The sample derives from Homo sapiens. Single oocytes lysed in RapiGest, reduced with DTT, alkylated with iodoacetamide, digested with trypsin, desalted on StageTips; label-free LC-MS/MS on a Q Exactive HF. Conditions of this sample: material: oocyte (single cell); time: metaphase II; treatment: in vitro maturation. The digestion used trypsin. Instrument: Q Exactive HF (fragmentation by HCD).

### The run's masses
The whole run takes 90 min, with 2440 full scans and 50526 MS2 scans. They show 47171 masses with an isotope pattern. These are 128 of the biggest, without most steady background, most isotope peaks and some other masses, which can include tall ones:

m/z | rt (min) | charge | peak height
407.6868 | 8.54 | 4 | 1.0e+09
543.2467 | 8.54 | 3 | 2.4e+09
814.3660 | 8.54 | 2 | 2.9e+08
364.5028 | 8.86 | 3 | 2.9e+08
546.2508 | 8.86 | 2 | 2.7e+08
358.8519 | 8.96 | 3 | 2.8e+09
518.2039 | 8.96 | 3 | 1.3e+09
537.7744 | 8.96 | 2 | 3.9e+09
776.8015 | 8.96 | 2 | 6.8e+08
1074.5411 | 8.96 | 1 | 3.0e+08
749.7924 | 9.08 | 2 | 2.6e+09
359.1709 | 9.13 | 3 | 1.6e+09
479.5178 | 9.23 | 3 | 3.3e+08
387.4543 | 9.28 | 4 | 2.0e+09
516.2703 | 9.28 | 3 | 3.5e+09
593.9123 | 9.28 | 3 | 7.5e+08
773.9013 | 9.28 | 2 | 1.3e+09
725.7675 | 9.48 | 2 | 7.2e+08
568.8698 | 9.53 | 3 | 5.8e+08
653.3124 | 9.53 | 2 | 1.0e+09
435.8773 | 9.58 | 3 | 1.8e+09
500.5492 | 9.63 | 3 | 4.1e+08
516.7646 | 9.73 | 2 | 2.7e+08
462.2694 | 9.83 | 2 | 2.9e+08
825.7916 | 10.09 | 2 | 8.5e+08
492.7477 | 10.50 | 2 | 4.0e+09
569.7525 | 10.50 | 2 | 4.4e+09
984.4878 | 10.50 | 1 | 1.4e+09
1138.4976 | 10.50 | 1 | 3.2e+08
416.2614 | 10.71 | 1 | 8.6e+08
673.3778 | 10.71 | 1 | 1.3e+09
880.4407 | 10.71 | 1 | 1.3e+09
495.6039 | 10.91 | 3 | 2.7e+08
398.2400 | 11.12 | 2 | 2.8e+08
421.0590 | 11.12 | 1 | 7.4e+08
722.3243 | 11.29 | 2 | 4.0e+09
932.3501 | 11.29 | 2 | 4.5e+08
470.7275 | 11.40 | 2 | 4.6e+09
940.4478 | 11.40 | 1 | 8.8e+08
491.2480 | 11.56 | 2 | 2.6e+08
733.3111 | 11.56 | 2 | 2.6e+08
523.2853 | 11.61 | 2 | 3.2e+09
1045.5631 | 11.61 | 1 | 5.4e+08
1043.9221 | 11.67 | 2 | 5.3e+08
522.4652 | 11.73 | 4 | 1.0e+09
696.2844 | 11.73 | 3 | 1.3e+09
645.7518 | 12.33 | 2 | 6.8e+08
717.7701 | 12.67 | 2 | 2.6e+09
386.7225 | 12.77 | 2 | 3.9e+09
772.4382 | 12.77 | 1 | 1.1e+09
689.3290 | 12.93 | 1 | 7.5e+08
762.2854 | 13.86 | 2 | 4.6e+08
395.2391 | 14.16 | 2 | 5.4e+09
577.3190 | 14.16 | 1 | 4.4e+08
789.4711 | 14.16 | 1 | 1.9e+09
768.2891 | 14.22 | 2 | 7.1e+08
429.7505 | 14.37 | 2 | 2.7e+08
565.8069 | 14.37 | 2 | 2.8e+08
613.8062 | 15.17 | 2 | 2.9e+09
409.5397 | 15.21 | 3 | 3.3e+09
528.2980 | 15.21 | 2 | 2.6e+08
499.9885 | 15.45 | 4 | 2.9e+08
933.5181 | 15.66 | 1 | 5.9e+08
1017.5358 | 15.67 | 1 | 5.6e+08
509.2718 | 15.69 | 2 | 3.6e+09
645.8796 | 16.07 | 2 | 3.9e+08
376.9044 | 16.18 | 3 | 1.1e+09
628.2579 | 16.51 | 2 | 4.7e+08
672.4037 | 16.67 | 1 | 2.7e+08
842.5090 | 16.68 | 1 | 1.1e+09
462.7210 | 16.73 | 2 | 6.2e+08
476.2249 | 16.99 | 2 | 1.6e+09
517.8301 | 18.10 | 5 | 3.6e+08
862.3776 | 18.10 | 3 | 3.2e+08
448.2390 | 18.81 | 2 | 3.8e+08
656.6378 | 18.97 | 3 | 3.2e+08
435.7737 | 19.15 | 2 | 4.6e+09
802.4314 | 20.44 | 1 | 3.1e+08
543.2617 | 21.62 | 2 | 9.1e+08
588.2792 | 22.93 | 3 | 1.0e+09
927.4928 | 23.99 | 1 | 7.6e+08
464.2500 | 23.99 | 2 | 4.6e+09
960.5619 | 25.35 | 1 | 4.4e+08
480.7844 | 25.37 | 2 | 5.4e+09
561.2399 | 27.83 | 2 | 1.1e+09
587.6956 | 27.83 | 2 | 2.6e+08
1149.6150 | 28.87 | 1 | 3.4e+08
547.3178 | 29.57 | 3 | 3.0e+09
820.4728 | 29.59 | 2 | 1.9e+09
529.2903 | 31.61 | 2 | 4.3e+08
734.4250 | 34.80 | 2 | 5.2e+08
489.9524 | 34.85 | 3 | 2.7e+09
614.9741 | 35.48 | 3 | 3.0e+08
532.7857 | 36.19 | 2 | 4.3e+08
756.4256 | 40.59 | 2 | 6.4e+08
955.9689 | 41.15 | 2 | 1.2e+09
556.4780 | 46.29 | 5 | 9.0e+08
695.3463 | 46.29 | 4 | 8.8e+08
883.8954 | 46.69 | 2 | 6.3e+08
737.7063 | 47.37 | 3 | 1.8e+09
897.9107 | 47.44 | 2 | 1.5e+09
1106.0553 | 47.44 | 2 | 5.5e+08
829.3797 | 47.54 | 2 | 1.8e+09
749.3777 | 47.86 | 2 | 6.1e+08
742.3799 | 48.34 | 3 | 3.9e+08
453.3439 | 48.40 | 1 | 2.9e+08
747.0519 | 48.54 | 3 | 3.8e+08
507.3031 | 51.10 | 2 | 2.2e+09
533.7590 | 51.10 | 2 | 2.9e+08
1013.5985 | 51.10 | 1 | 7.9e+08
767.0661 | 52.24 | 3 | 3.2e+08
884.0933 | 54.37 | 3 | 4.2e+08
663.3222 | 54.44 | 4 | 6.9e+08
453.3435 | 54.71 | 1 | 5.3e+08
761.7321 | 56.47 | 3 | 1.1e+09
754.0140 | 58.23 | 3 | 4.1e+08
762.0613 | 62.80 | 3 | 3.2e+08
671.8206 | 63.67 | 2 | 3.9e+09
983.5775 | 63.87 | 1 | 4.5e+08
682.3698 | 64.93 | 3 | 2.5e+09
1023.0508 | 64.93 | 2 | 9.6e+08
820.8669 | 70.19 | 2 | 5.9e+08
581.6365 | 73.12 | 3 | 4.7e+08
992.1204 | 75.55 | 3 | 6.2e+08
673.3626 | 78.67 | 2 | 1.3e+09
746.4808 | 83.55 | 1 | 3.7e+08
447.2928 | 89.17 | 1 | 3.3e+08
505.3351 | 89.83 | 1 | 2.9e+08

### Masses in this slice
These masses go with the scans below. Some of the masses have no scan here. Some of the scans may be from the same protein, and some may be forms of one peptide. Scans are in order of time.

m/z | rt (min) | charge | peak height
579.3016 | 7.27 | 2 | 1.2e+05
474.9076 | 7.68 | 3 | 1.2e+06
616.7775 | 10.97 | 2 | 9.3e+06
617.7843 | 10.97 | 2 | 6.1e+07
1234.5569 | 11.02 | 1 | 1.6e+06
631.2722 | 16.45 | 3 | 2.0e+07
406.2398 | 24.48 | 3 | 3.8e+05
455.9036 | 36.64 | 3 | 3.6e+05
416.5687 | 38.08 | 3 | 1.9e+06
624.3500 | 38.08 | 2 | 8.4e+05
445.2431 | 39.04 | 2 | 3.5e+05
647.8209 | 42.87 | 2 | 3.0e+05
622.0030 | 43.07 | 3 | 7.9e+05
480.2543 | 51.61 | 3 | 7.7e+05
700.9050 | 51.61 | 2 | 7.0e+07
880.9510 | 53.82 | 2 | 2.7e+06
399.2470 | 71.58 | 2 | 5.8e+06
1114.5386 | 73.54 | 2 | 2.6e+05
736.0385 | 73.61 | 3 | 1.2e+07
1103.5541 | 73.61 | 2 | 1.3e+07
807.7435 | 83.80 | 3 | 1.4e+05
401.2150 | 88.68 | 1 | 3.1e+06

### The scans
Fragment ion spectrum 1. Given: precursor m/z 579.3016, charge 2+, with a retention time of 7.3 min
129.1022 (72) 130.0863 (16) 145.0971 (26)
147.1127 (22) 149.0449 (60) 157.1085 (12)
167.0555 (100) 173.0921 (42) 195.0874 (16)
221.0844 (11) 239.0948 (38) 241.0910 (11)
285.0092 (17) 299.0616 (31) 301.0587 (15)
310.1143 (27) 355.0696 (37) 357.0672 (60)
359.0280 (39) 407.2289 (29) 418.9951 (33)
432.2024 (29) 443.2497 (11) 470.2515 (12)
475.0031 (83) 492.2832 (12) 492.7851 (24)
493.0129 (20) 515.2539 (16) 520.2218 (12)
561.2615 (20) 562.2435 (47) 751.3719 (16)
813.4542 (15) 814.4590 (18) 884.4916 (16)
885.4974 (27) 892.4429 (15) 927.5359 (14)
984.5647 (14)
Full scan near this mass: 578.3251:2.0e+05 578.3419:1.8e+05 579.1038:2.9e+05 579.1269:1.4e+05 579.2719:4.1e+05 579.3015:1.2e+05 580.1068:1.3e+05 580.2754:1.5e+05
Labelled peaks: 147.1127 (y1) | 407.2289 (y3) | 892.4429 (y7) | 751.3719 (b6) | 129.1022 (y1-H2O) | 130.0863 (y1-NH3)
Top candidate: HKEDLQPYK - highly likely, 90%

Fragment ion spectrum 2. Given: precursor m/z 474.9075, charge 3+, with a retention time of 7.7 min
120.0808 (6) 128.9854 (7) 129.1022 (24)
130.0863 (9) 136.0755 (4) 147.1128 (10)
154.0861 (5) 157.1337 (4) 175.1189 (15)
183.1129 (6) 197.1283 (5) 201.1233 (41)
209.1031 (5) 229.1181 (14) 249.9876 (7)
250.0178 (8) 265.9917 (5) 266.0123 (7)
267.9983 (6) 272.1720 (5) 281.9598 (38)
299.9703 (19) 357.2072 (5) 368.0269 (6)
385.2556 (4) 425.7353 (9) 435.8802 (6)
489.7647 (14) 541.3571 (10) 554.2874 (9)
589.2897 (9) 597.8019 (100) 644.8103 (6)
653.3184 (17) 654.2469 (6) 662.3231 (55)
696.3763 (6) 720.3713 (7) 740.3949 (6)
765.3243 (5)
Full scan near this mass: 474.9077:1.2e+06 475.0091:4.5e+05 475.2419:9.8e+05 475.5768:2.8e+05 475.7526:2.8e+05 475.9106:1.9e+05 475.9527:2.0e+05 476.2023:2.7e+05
Labelled peaks: 175.1189 (y1) | 272.1720 (y2) | 385.2556 (y3) | 541.3571 (y4) | 357.2072 (y6++) | 425.7353 (y7++) | 489.7647 (y8++) | 554.2874 (y9++) | 597.8019 (y10++) | 662.3231 (y11++) | 229.1181 (b2) | 696.3763 (y6-NH3) | 589.2897 (y10-NH3++) | 653.3184 (y11-H2O++) | 201.1233 (a2)
Top candidate: VESEQHGDRLPR - almost certain, 99%

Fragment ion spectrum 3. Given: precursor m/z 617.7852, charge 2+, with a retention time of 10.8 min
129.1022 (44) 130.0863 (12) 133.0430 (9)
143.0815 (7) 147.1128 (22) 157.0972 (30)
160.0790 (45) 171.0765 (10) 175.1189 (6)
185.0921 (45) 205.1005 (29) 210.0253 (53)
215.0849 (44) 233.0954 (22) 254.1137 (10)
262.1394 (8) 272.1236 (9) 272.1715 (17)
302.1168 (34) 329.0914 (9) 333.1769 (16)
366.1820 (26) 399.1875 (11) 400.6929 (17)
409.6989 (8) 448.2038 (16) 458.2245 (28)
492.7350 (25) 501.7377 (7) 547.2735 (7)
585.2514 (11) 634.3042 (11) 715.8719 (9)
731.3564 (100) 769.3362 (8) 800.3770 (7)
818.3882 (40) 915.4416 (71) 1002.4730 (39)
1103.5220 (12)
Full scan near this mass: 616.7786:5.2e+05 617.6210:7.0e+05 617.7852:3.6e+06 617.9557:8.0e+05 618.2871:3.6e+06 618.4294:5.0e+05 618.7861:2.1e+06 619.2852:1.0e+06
Labelled peaks: 147.1128 (y1) | 262.1394 (y2) | 333.1769 (y3) | 448.2038 (y4) | 547.2735 (y5) | 634.3042 (y6) | 731.3564 (y7) | 366.1820 (y7++) | 818.3882 (y8) | 409.6989 (y8++) | 915.4416 (y9) | 458.2245 (y9++) | 1002.4730 (y10) | 501.7377 (y10++) | 1103.5220 (y11) | 233.0954 (b2) | 129.1022 (y1-H2O) | 130.0863 (y1-NH3) | 800.3770 (y8-H2O) | 400.6929 (y8-H2O++) | 492.7350 (y10-H2O++) | 215.0849 (b2-H2O) | 302.1168 (b3-H2O) | 205.1005 (a2) | 157.0972 (internal-SP-CO) | 185.0921 (internal-SP) | 254.1137 (internal-SPS-H2O) | 272.1236 (internal-SPS) | 399.1875 (internal-PSVD) | 585.2514 (internal-PSVDAD)
Top candidate: MTSPSPSVDADK - almost certain, 99%

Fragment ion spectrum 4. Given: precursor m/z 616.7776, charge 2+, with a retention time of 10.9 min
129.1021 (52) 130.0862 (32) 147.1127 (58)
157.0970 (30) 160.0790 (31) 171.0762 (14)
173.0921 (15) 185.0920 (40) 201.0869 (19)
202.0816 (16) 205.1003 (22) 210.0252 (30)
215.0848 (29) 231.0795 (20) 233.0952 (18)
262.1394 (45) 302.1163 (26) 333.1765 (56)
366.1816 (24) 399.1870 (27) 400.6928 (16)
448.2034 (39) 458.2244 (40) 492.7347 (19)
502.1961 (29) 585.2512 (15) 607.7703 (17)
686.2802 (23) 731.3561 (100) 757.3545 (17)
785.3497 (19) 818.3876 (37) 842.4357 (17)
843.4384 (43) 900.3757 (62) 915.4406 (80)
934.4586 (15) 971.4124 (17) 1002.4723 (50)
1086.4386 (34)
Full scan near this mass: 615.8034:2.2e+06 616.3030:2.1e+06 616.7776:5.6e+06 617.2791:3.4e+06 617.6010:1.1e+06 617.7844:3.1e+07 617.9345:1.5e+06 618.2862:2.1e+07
Relative to scan 3, the neutral mass is about 2.02 Da lighter. Recurring here: scan 3's y3, y4, y7, y7++, y8, y9, y9++ and y10. Moved by the same mass: scan 3's b2 to 231.0795.
Labelled peaks: 147.1127 (y1) | 262.1394 (y2) | 333.1765 (y3) | 448.2034 (y4) | 731.3561 (y7) | 366.1816 (y7++) | 818.3876 (y8) | 915.4406 (y9) | 458.2244 (y9++) | 1002.4723 (y10) | 231.0795 (b2) | 502.1961 (b5) | 686.2802 (b7) | 785.3497 (b8) | 900.3757 (b9) | 971.4124 (b10) | 1086.4386 (b11) | 129.1021 (y1-H2O) | 130.0862 (y1-NH3) | 400.6928 (y8-H2O++) | 492.7347 (y10-H2O++) | 757.3545 (a8) | 607.7703 (precursor-H2O++) | 157.0970 (internal-SP-CO) | 171.0762 (internal-T(-18.01)S) | 185.0920 (internal-SP) | 399.1870 (internal-PSVD) | 585.2512 (internal-PSVDAD)
Top candidate: M(+15.99)T(-18.01)SPSPSVDADK - highly likely, 85%

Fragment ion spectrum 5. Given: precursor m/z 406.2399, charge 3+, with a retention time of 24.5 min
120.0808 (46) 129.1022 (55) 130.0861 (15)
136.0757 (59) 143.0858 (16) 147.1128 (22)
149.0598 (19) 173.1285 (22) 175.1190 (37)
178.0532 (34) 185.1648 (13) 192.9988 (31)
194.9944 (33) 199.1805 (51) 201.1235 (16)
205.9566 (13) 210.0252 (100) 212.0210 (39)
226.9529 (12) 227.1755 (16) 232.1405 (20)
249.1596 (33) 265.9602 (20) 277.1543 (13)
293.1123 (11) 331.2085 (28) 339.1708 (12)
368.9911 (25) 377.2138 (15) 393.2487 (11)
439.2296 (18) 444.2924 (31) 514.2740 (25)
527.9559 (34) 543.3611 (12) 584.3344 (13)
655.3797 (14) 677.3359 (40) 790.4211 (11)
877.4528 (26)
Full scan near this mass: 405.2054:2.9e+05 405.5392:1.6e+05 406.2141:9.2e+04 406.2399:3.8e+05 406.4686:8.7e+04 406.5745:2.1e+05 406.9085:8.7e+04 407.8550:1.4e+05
Labelled peaks: 175.1190 (y1) | 377.2138 (y3) | 514.2740 (y4) | 677.3359 (y5) | 339.1708 (y5++) | 790.4211 (y6) | 877.4528 (y7) | 439.2296 (y7++) | 227.1755 (b2) | 199.1805 (a2) | 136.0757 (immonium Y)
Top candidate: ILLSIYHTTR - almost certain, 99%

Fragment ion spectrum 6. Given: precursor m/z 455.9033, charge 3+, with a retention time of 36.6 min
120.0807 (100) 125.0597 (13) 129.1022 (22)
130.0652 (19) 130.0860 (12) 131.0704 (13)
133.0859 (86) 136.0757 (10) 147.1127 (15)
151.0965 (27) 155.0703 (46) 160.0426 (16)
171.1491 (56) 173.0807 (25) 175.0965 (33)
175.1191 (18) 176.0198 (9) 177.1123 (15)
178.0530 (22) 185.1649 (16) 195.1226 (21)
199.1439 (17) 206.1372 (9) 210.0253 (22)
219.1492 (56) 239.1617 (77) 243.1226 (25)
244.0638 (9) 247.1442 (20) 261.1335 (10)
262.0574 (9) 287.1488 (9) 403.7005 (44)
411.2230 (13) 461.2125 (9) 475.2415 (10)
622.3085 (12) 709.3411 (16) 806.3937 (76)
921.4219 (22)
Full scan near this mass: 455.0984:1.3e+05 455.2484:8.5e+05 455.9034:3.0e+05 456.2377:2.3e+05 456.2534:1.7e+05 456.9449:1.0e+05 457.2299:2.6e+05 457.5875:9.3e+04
Labelled peaks: 175.1191 (y1) | 475.2415 (y3) | 622.3085 (y4) | 709.3411 (y5) | 806.3937 (y6) | 403.7005 (y6++) | 921.4219 (y7) | 461.2125 (y7++) | 199.1439 (b2) | 171.1491 (a2) | 120.0807 (immonium F) | 136.0757 (immonium Y)
Top candidate: VVFVDPSFHYR - almost certain, 99%

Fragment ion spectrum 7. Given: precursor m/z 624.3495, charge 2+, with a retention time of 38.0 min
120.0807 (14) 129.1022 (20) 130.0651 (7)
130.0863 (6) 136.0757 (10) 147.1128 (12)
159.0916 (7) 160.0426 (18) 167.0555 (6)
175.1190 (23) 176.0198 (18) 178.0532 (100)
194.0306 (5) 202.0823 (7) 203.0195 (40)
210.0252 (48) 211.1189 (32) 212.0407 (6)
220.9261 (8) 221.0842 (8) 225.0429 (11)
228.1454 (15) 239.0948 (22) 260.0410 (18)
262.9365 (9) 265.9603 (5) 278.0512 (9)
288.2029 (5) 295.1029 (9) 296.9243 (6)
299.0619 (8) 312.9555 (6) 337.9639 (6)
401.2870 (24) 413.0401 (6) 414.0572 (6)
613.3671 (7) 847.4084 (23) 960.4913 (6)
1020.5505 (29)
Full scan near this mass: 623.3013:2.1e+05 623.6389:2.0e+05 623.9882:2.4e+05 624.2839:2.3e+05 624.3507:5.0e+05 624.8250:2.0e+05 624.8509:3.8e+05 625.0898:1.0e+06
Labelled peaks: 175.1190 (y1) | 288.2029 (y2) | 401.2870 (y3) | 613.3671 (y5) | 1020.5505 (y8) | 228.1454 (b2) | 847.4084 (b7) | 960.4913 (b8) | 211.1189 (b2-NH3) | 120.0807 (immonium F) | 136.0757 (immonium Y)
Top candidate: ARPYFPDLLR - almost certain, 99%

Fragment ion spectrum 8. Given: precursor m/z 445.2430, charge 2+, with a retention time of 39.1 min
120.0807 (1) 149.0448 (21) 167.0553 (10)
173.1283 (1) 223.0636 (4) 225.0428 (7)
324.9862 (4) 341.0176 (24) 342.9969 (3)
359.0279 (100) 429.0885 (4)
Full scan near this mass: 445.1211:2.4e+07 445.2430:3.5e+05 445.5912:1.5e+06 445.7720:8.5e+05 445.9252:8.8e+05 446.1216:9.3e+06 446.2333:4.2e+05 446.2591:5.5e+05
Labelled peaks: 120.0807 (immonium F)
Top candidate: PIEDLFR - less likely, 30%

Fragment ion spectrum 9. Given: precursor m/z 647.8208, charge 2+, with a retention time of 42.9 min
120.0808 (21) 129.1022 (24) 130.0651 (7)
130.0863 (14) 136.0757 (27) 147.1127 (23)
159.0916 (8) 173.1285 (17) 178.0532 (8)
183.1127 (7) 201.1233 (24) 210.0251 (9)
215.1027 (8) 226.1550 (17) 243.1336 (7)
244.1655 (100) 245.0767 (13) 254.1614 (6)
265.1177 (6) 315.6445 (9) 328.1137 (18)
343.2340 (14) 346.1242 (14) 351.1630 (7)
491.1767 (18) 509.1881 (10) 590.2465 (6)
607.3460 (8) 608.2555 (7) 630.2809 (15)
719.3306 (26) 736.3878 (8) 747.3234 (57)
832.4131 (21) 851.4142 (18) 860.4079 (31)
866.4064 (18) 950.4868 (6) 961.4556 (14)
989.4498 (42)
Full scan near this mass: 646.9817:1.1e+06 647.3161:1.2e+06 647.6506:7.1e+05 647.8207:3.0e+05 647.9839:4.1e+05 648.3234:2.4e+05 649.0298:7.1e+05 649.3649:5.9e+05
Labelled peaks: 147.1127 (y1) | 866.4064 (y7) | 201.1233 (b2) | 129.1022 (y1-H2O) | 130.0863 (y1-NH3) | 183.1127 (b2-H2O) | 173.1285 (a2) | 120.0808 (immonium F)
Top candidate: SLVEPSFC(+57.02)LDK - highly likely, 90%

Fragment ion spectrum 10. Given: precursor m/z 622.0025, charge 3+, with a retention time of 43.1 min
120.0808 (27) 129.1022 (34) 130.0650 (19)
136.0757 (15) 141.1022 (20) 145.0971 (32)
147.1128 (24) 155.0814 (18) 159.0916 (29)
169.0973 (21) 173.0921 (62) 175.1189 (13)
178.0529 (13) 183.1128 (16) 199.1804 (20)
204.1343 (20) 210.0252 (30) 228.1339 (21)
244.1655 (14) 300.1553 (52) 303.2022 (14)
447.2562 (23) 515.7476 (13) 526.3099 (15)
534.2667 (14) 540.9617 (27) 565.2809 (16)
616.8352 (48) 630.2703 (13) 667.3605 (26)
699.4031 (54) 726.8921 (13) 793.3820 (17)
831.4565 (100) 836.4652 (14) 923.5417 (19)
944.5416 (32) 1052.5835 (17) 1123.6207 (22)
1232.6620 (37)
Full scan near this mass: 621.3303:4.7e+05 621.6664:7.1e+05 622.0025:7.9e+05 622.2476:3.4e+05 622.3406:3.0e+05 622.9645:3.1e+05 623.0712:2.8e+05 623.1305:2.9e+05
Labelled peaks: 175.1189 (y1) | 526.3099 (y4) | 923.5417 (y8) | 1052.5835 (y9) | 1123.6207 (y10) | 726.8921 (y13++) | 540.9617 (y15+++) | 173.0921 (b2) | 155.0814 (b2-H2O) | 145.0971 (a2) | 300.1553 (internal-EGL)
Top candidate: TAAPASEIAEGLNLHTIR - highly likely, 90%

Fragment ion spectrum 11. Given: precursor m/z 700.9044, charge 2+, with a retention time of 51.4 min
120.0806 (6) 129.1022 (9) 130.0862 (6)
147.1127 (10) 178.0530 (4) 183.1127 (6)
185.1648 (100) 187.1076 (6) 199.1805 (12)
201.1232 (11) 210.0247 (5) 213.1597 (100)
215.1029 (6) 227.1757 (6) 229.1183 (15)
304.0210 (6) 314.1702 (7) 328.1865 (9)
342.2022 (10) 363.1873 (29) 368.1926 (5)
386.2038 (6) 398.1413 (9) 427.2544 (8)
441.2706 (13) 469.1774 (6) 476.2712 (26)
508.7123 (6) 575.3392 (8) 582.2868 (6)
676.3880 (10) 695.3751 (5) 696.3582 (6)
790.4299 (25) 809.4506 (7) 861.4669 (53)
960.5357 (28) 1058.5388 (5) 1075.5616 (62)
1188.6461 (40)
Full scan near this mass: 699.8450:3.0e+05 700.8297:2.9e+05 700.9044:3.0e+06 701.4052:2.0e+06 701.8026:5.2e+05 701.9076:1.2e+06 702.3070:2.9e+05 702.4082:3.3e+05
Labelled peaks: 147.1127 (y1) | 363.1873 (y3) | 476.2712 (y4) | 575.3392 (y5) | 676.3880 (y6) | 790.4299 (y7) | 861.4669 (y8) | 960.5357 (y9) | 1075.5616 (y10) | 1188.6461 (y11) | 213.1597 (b2) | 441.2706 (b4) | 129.1022 (y1-H2O) | 130.0862 (y1-NH3) | 1058.5388 (y10-NH3) | 185.1648 (a2) | 183.1127 (internal-TV-H2O) | 187.1076 (internal-DV-CO) | 199.1805 (internal-LI-CO) | 201.1232 (internal-TV) | 215.1029 (internal-DV) | 227.1757 (internal-LI) | 229.1183 (internal-ID) | 328.1865 (internal-IDV) | 342.2022 (internal-LID) | 386.2038 (internal-VANT)
Top candidate: VLIDVANTVISEK - almost certain, 99%

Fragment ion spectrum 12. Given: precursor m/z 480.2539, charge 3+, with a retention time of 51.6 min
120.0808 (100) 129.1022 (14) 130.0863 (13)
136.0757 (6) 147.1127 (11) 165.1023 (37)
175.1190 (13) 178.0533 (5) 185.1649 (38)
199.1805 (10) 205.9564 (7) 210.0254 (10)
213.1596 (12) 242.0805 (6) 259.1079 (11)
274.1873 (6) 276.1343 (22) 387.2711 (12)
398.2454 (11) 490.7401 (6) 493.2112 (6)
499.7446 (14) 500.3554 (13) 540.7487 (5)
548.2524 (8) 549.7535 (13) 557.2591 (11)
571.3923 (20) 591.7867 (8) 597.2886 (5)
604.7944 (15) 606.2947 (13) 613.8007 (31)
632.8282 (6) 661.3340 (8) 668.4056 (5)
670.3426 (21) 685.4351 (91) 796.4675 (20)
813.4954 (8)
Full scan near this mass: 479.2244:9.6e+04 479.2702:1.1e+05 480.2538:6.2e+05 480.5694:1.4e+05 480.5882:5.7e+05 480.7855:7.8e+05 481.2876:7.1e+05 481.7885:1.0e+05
Labelled peaks: 147.1127 (y1) | 557.2591 (y10++) | 613.8007 (y11++) | 670.3426 (y12++) | 213.1596 (b2) | 129.1022 (y1-H2O) | 130.0863 (y1-NH3) | 548.2524 (y10-H2O++) | 604.7944 (y11-H2O++) | 661.3340 (y12-H2O++) | 185.1649 (a2)
Top candidate: VLIDVANTVISEK + a calcium ion in place of two protons (+37.947 Da) (site open) - about even, 40%

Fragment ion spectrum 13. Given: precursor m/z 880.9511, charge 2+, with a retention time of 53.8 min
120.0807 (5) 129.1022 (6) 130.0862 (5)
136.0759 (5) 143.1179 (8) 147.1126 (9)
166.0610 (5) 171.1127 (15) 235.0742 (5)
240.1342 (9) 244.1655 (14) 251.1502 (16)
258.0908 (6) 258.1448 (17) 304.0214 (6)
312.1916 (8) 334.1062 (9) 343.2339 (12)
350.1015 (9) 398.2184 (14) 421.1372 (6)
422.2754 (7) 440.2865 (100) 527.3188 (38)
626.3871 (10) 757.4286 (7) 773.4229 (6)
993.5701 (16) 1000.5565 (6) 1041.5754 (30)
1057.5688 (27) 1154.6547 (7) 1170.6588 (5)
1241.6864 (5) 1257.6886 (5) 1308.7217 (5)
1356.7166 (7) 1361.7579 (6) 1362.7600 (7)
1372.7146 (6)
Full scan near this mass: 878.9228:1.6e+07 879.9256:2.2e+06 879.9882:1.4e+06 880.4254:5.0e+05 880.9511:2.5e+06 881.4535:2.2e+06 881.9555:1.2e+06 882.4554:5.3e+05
Labelled peaks: 147.1126 (y1) | 343.2339 (y3) | 440.2865 (y4) | 527.3188 (y5) | 626.3871 (y6) | 773.4229 (y7) | 1000.5565 (y9) | 1057.5688 (y10) | 1170.6588 (y11) | 1257.6886 (y12) | 1372.7146 (y13) | 171.1127 (b2) | 258.1448 (b3) | 129.1022 (y1-H2O) | 130.0862 (y1-NH3) | 422.2754 (y4-H2O) | 993.5701 (y10-CH4SO) | 1308.7217 (y13-CH4SO) | 240.1342 (b3-H2O) | 143.1179 (a2) | 334.1062 (internal-SMD) | 421.1372 (internal-SMDS)
Top candidate: VASMDSIGNLM(+15.99)VSPPVK - highly likely, 95%

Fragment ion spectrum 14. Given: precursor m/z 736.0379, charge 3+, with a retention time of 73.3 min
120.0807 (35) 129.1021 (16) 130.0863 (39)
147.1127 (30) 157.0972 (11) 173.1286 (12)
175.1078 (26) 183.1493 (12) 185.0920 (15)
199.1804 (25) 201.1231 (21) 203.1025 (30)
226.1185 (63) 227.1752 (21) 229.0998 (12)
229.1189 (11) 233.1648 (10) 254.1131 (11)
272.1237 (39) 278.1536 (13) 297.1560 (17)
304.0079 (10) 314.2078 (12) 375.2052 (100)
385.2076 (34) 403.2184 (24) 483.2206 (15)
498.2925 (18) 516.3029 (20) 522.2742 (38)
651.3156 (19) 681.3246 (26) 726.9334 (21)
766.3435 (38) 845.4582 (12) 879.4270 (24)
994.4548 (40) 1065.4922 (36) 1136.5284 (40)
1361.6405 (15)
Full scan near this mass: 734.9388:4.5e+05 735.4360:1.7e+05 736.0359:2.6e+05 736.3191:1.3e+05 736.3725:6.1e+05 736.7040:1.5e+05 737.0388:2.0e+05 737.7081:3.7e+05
Labelled peaks: 147.1127 (y1) | 278.1536 (y2) | 375.2052 (y3) | 522.2742 (y4) | 651.3156 (y5) | 766.3435 (y6) | 879.4270 (y7) | 994.4548 (y8) | 1065.4922 (y9) | 1136.5284 (y10) | 1361.6405 (y12) | 681.3246 (y12++) | 203.1025 (b2) | 403.2184 (b4) | 516.3029 (b5) | 845.4582 (b8) | 129.1021 (y1-H2O) | 130.0863 (y1-NH3) | 185.0920 (b2-H2O) | 272.1237 (b3-H2O) | 385.2076 (b4-H2O) | 498.2925 (b5-H2O) | 175.1078 (a2) | 173.1286 (internal-SL-CO) | 199.1804 (internal-LI-CO) | 201.1231 (internal-SL) | 226.1185 (internal-PQ) | 227.1752 (internal-LI) | 229.0998 (internal-PM) | 229.1189 (internal-LD) | 297.1560 (internal-PQA) | 314.2078 (internal-SLI) | 483.2206 (internal-PQAAD) | 120.0807 (immonium F)
Top candidate: TTSLILDTPQAADLDEFPMK - almost certain, 99%

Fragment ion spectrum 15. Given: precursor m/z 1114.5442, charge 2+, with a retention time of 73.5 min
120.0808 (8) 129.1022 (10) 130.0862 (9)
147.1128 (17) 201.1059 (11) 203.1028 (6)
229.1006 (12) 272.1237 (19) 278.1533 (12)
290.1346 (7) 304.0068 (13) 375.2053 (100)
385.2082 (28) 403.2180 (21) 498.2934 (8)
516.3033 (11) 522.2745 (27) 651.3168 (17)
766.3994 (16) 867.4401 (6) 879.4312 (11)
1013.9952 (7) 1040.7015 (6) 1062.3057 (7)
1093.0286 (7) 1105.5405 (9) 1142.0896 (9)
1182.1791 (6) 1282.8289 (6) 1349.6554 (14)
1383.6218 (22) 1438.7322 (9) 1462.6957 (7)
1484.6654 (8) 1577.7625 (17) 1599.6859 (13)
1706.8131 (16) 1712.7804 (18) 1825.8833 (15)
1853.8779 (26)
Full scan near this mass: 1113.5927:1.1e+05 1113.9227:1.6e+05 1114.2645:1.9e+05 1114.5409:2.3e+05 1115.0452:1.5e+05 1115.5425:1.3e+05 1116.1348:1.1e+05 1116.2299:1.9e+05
Against scan 14, the neutral mass is about 21.98 Da heavier. Shared peaks include that scan's b4, b5, y1, y2, y3, y4, y5 and y7. Moved by the same mass: that scan's b8 to 867.4401.
Labelled peaks: 147.1128 (y1) | 278.1533 (y2) | 375.2053 (y3) | 522.2745 (y4) | 651.3168 (y5) | 879.4312 (y7) | 1462.6957 (y13) | 1599.6859 (y14) | 1712.7804 (y15) | 203.1028 (b2) | 290.1346 (b3) | 403.2180 (b4) | 516.3033 (b5) | 766.3994 (b7) | 867.4401 (b8) | 1349.6554 (b13) | 1577.7625 (b15) | 1706.8131 (b16) | 1853.8779 (b17) | 129.1022 (y1-H2O) | 130.0862 (y1-NH3) | 272.1237 (b3-H2O) | 385.2082 (b4-H2O) | 498.2934 (b5-H2O) | 1825.8833 (a17) | 1105.5405 (precursor-H2O++) | 201.1059 (internal-PM-CO) | 229.1006 (internal-PM) | 120.0808 (immonium F)
Top candidate: TTSLILDTPQAADLDEFPMK, carrying a sodium ion in place of a proton (+21.982 Da) at an undetermined site - highly likely, 90%

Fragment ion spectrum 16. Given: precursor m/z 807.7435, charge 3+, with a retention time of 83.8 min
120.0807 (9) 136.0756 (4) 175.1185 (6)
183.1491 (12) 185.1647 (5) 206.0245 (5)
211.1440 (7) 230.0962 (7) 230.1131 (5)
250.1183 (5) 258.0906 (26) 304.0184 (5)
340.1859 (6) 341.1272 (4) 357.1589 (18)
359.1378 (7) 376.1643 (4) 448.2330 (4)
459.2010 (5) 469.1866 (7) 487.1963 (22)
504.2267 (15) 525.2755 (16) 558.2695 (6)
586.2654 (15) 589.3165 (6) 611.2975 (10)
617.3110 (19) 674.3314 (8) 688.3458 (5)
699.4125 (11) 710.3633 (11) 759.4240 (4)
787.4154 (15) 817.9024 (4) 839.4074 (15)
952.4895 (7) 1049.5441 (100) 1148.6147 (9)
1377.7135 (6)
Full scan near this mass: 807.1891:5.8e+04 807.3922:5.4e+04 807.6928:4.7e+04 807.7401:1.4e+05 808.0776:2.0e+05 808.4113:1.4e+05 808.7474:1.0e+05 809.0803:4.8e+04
Labelled peaks: 175.1185 (y1) | 448.2330 (y3) | 611.2975 (y4) | 710.3633 (y5) | 839.4074 (y6) | 952.4895 (y7) | 1049.5441 (y8) | 525.2755 (y8++) | 1148.6147 (y9) | 1377.7135 (y11) | 817.9024 (y13++) | 674.3314 (b6) | 787.4154 (b7) | 759.4240 (a7) | 183.1491 (internal-IP-CO) | 211.1440 (internal-IP) | 230.0962 (internal-PC(+57.02)-CO) | 230.1131 (internal-TQ) | 258.0906 (internal-PC(+57.02)) | 340.1859 (internal-PLE) | 341.1272 (internal-PC(+57.02)T-H2O) | 357.1589 (internal-PC(+57.02)V) | 359.1378 (internal-PC(+57.02)T) | 487.1963 (internal-PC(+57.02)TQ) | 504.2267 (internal-PC(+57.02)VF) | 586.2654 (internal-PC(+57.02)TQV) | 617.3110 (internal-PC(+57.02)VFI) | 120.0807 (immonium F) | 136.0756 (immonium Y)
Top candidate: VAPC(+57.02)VFIPC(+57.02)TQVPLEVYLC(+57.02)R - almost certain, 99%

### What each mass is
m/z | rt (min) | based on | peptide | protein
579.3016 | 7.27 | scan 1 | HKEDLQPYK | DNAJC13
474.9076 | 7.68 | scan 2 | VESEQHGDRLPR | DNAJC13
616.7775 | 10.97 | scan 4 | M(+15.99)T(-18.01)SPSPSVDADK | PADI6
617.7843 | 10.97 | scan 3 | MTSPSPSVDADK | PADI6
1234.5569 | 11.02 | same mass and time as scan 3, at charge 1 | MTSPSPSVDADK | PADI6
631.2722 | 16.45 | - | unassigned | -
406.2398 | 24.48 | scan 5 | ILLSIYHTTR | ZSWIM3
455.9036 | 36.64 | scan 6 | VVFVDPSFHYR | ZSWIM3
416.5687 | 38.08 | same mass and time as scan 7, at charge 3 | ARPYFPDLLR | PADI6
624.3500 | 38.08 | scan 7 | ARPYFPDLLR | PADI6
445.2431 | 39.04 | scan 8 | PIEDLFR (only a guess) | PROSER1, if the peptide is right
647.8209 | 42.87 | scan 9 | SLVEPSFC(+57.02)LDK | ZSWIM3
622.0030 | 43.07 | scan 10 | TAAPASEIAEGLNLHTIR | ARL3
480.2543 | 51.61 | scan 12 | VLIDVANTVISEK with a calcium ion in place of two protons (+37.947 Da) (unlocalised) (only a guess) | PADI6, if the peptide is right
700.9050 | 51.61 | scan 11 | VLIDVANTVISEK | PADI6
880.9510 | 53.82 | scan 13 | VASMDSIGNLM(+15.99)VSPPVK | PADI6
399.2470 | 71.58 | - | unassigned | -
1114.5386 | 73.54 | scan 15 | TTSLILDTPQAADLDEFPMK + a sodium ion in place of a proton (+21.982 Da) (site open) | PADI6
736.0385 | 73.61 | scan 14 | TTSLILDTPQAADLDEFPMK | PADI6
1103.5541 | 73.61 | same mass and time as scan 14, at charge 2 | TTSLILDTPQAADLDEFPMK | PADI6
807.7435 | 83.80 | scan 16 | VAPC(+57.02)VFIPC(+57.02)TQVPLEVYLC(+57.02)R | PADI6
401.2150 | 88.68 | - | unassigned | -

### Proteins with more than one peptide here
- Scans 1 and 2: 2 peptides of DnaJ homolog subfamily C member 13 (DNAJC13, O75165). These scans cover residues 1383-1391 and 1737-1748 of its 2243 residues.
- Scans 3, 4, 7, 11, 13, 14, 15 and 16: 6 peptides of Inactive protein-arginine deiminase type-6 (PADI6, Q6TGC4). These scans cover residues 56-68, 87-98, 302-321, 372-391, 410-426 and 610-619 of its 694 residues. Scan 12 may belong here too.
- Scans 5, 6 and 9: 3 peptides of Zinc finger SWIM domain-containing protein 3 (ZSWIM3, Q96MP5). These scans cover residues 144-154, 281-291 and 303-312 of its 696 residues.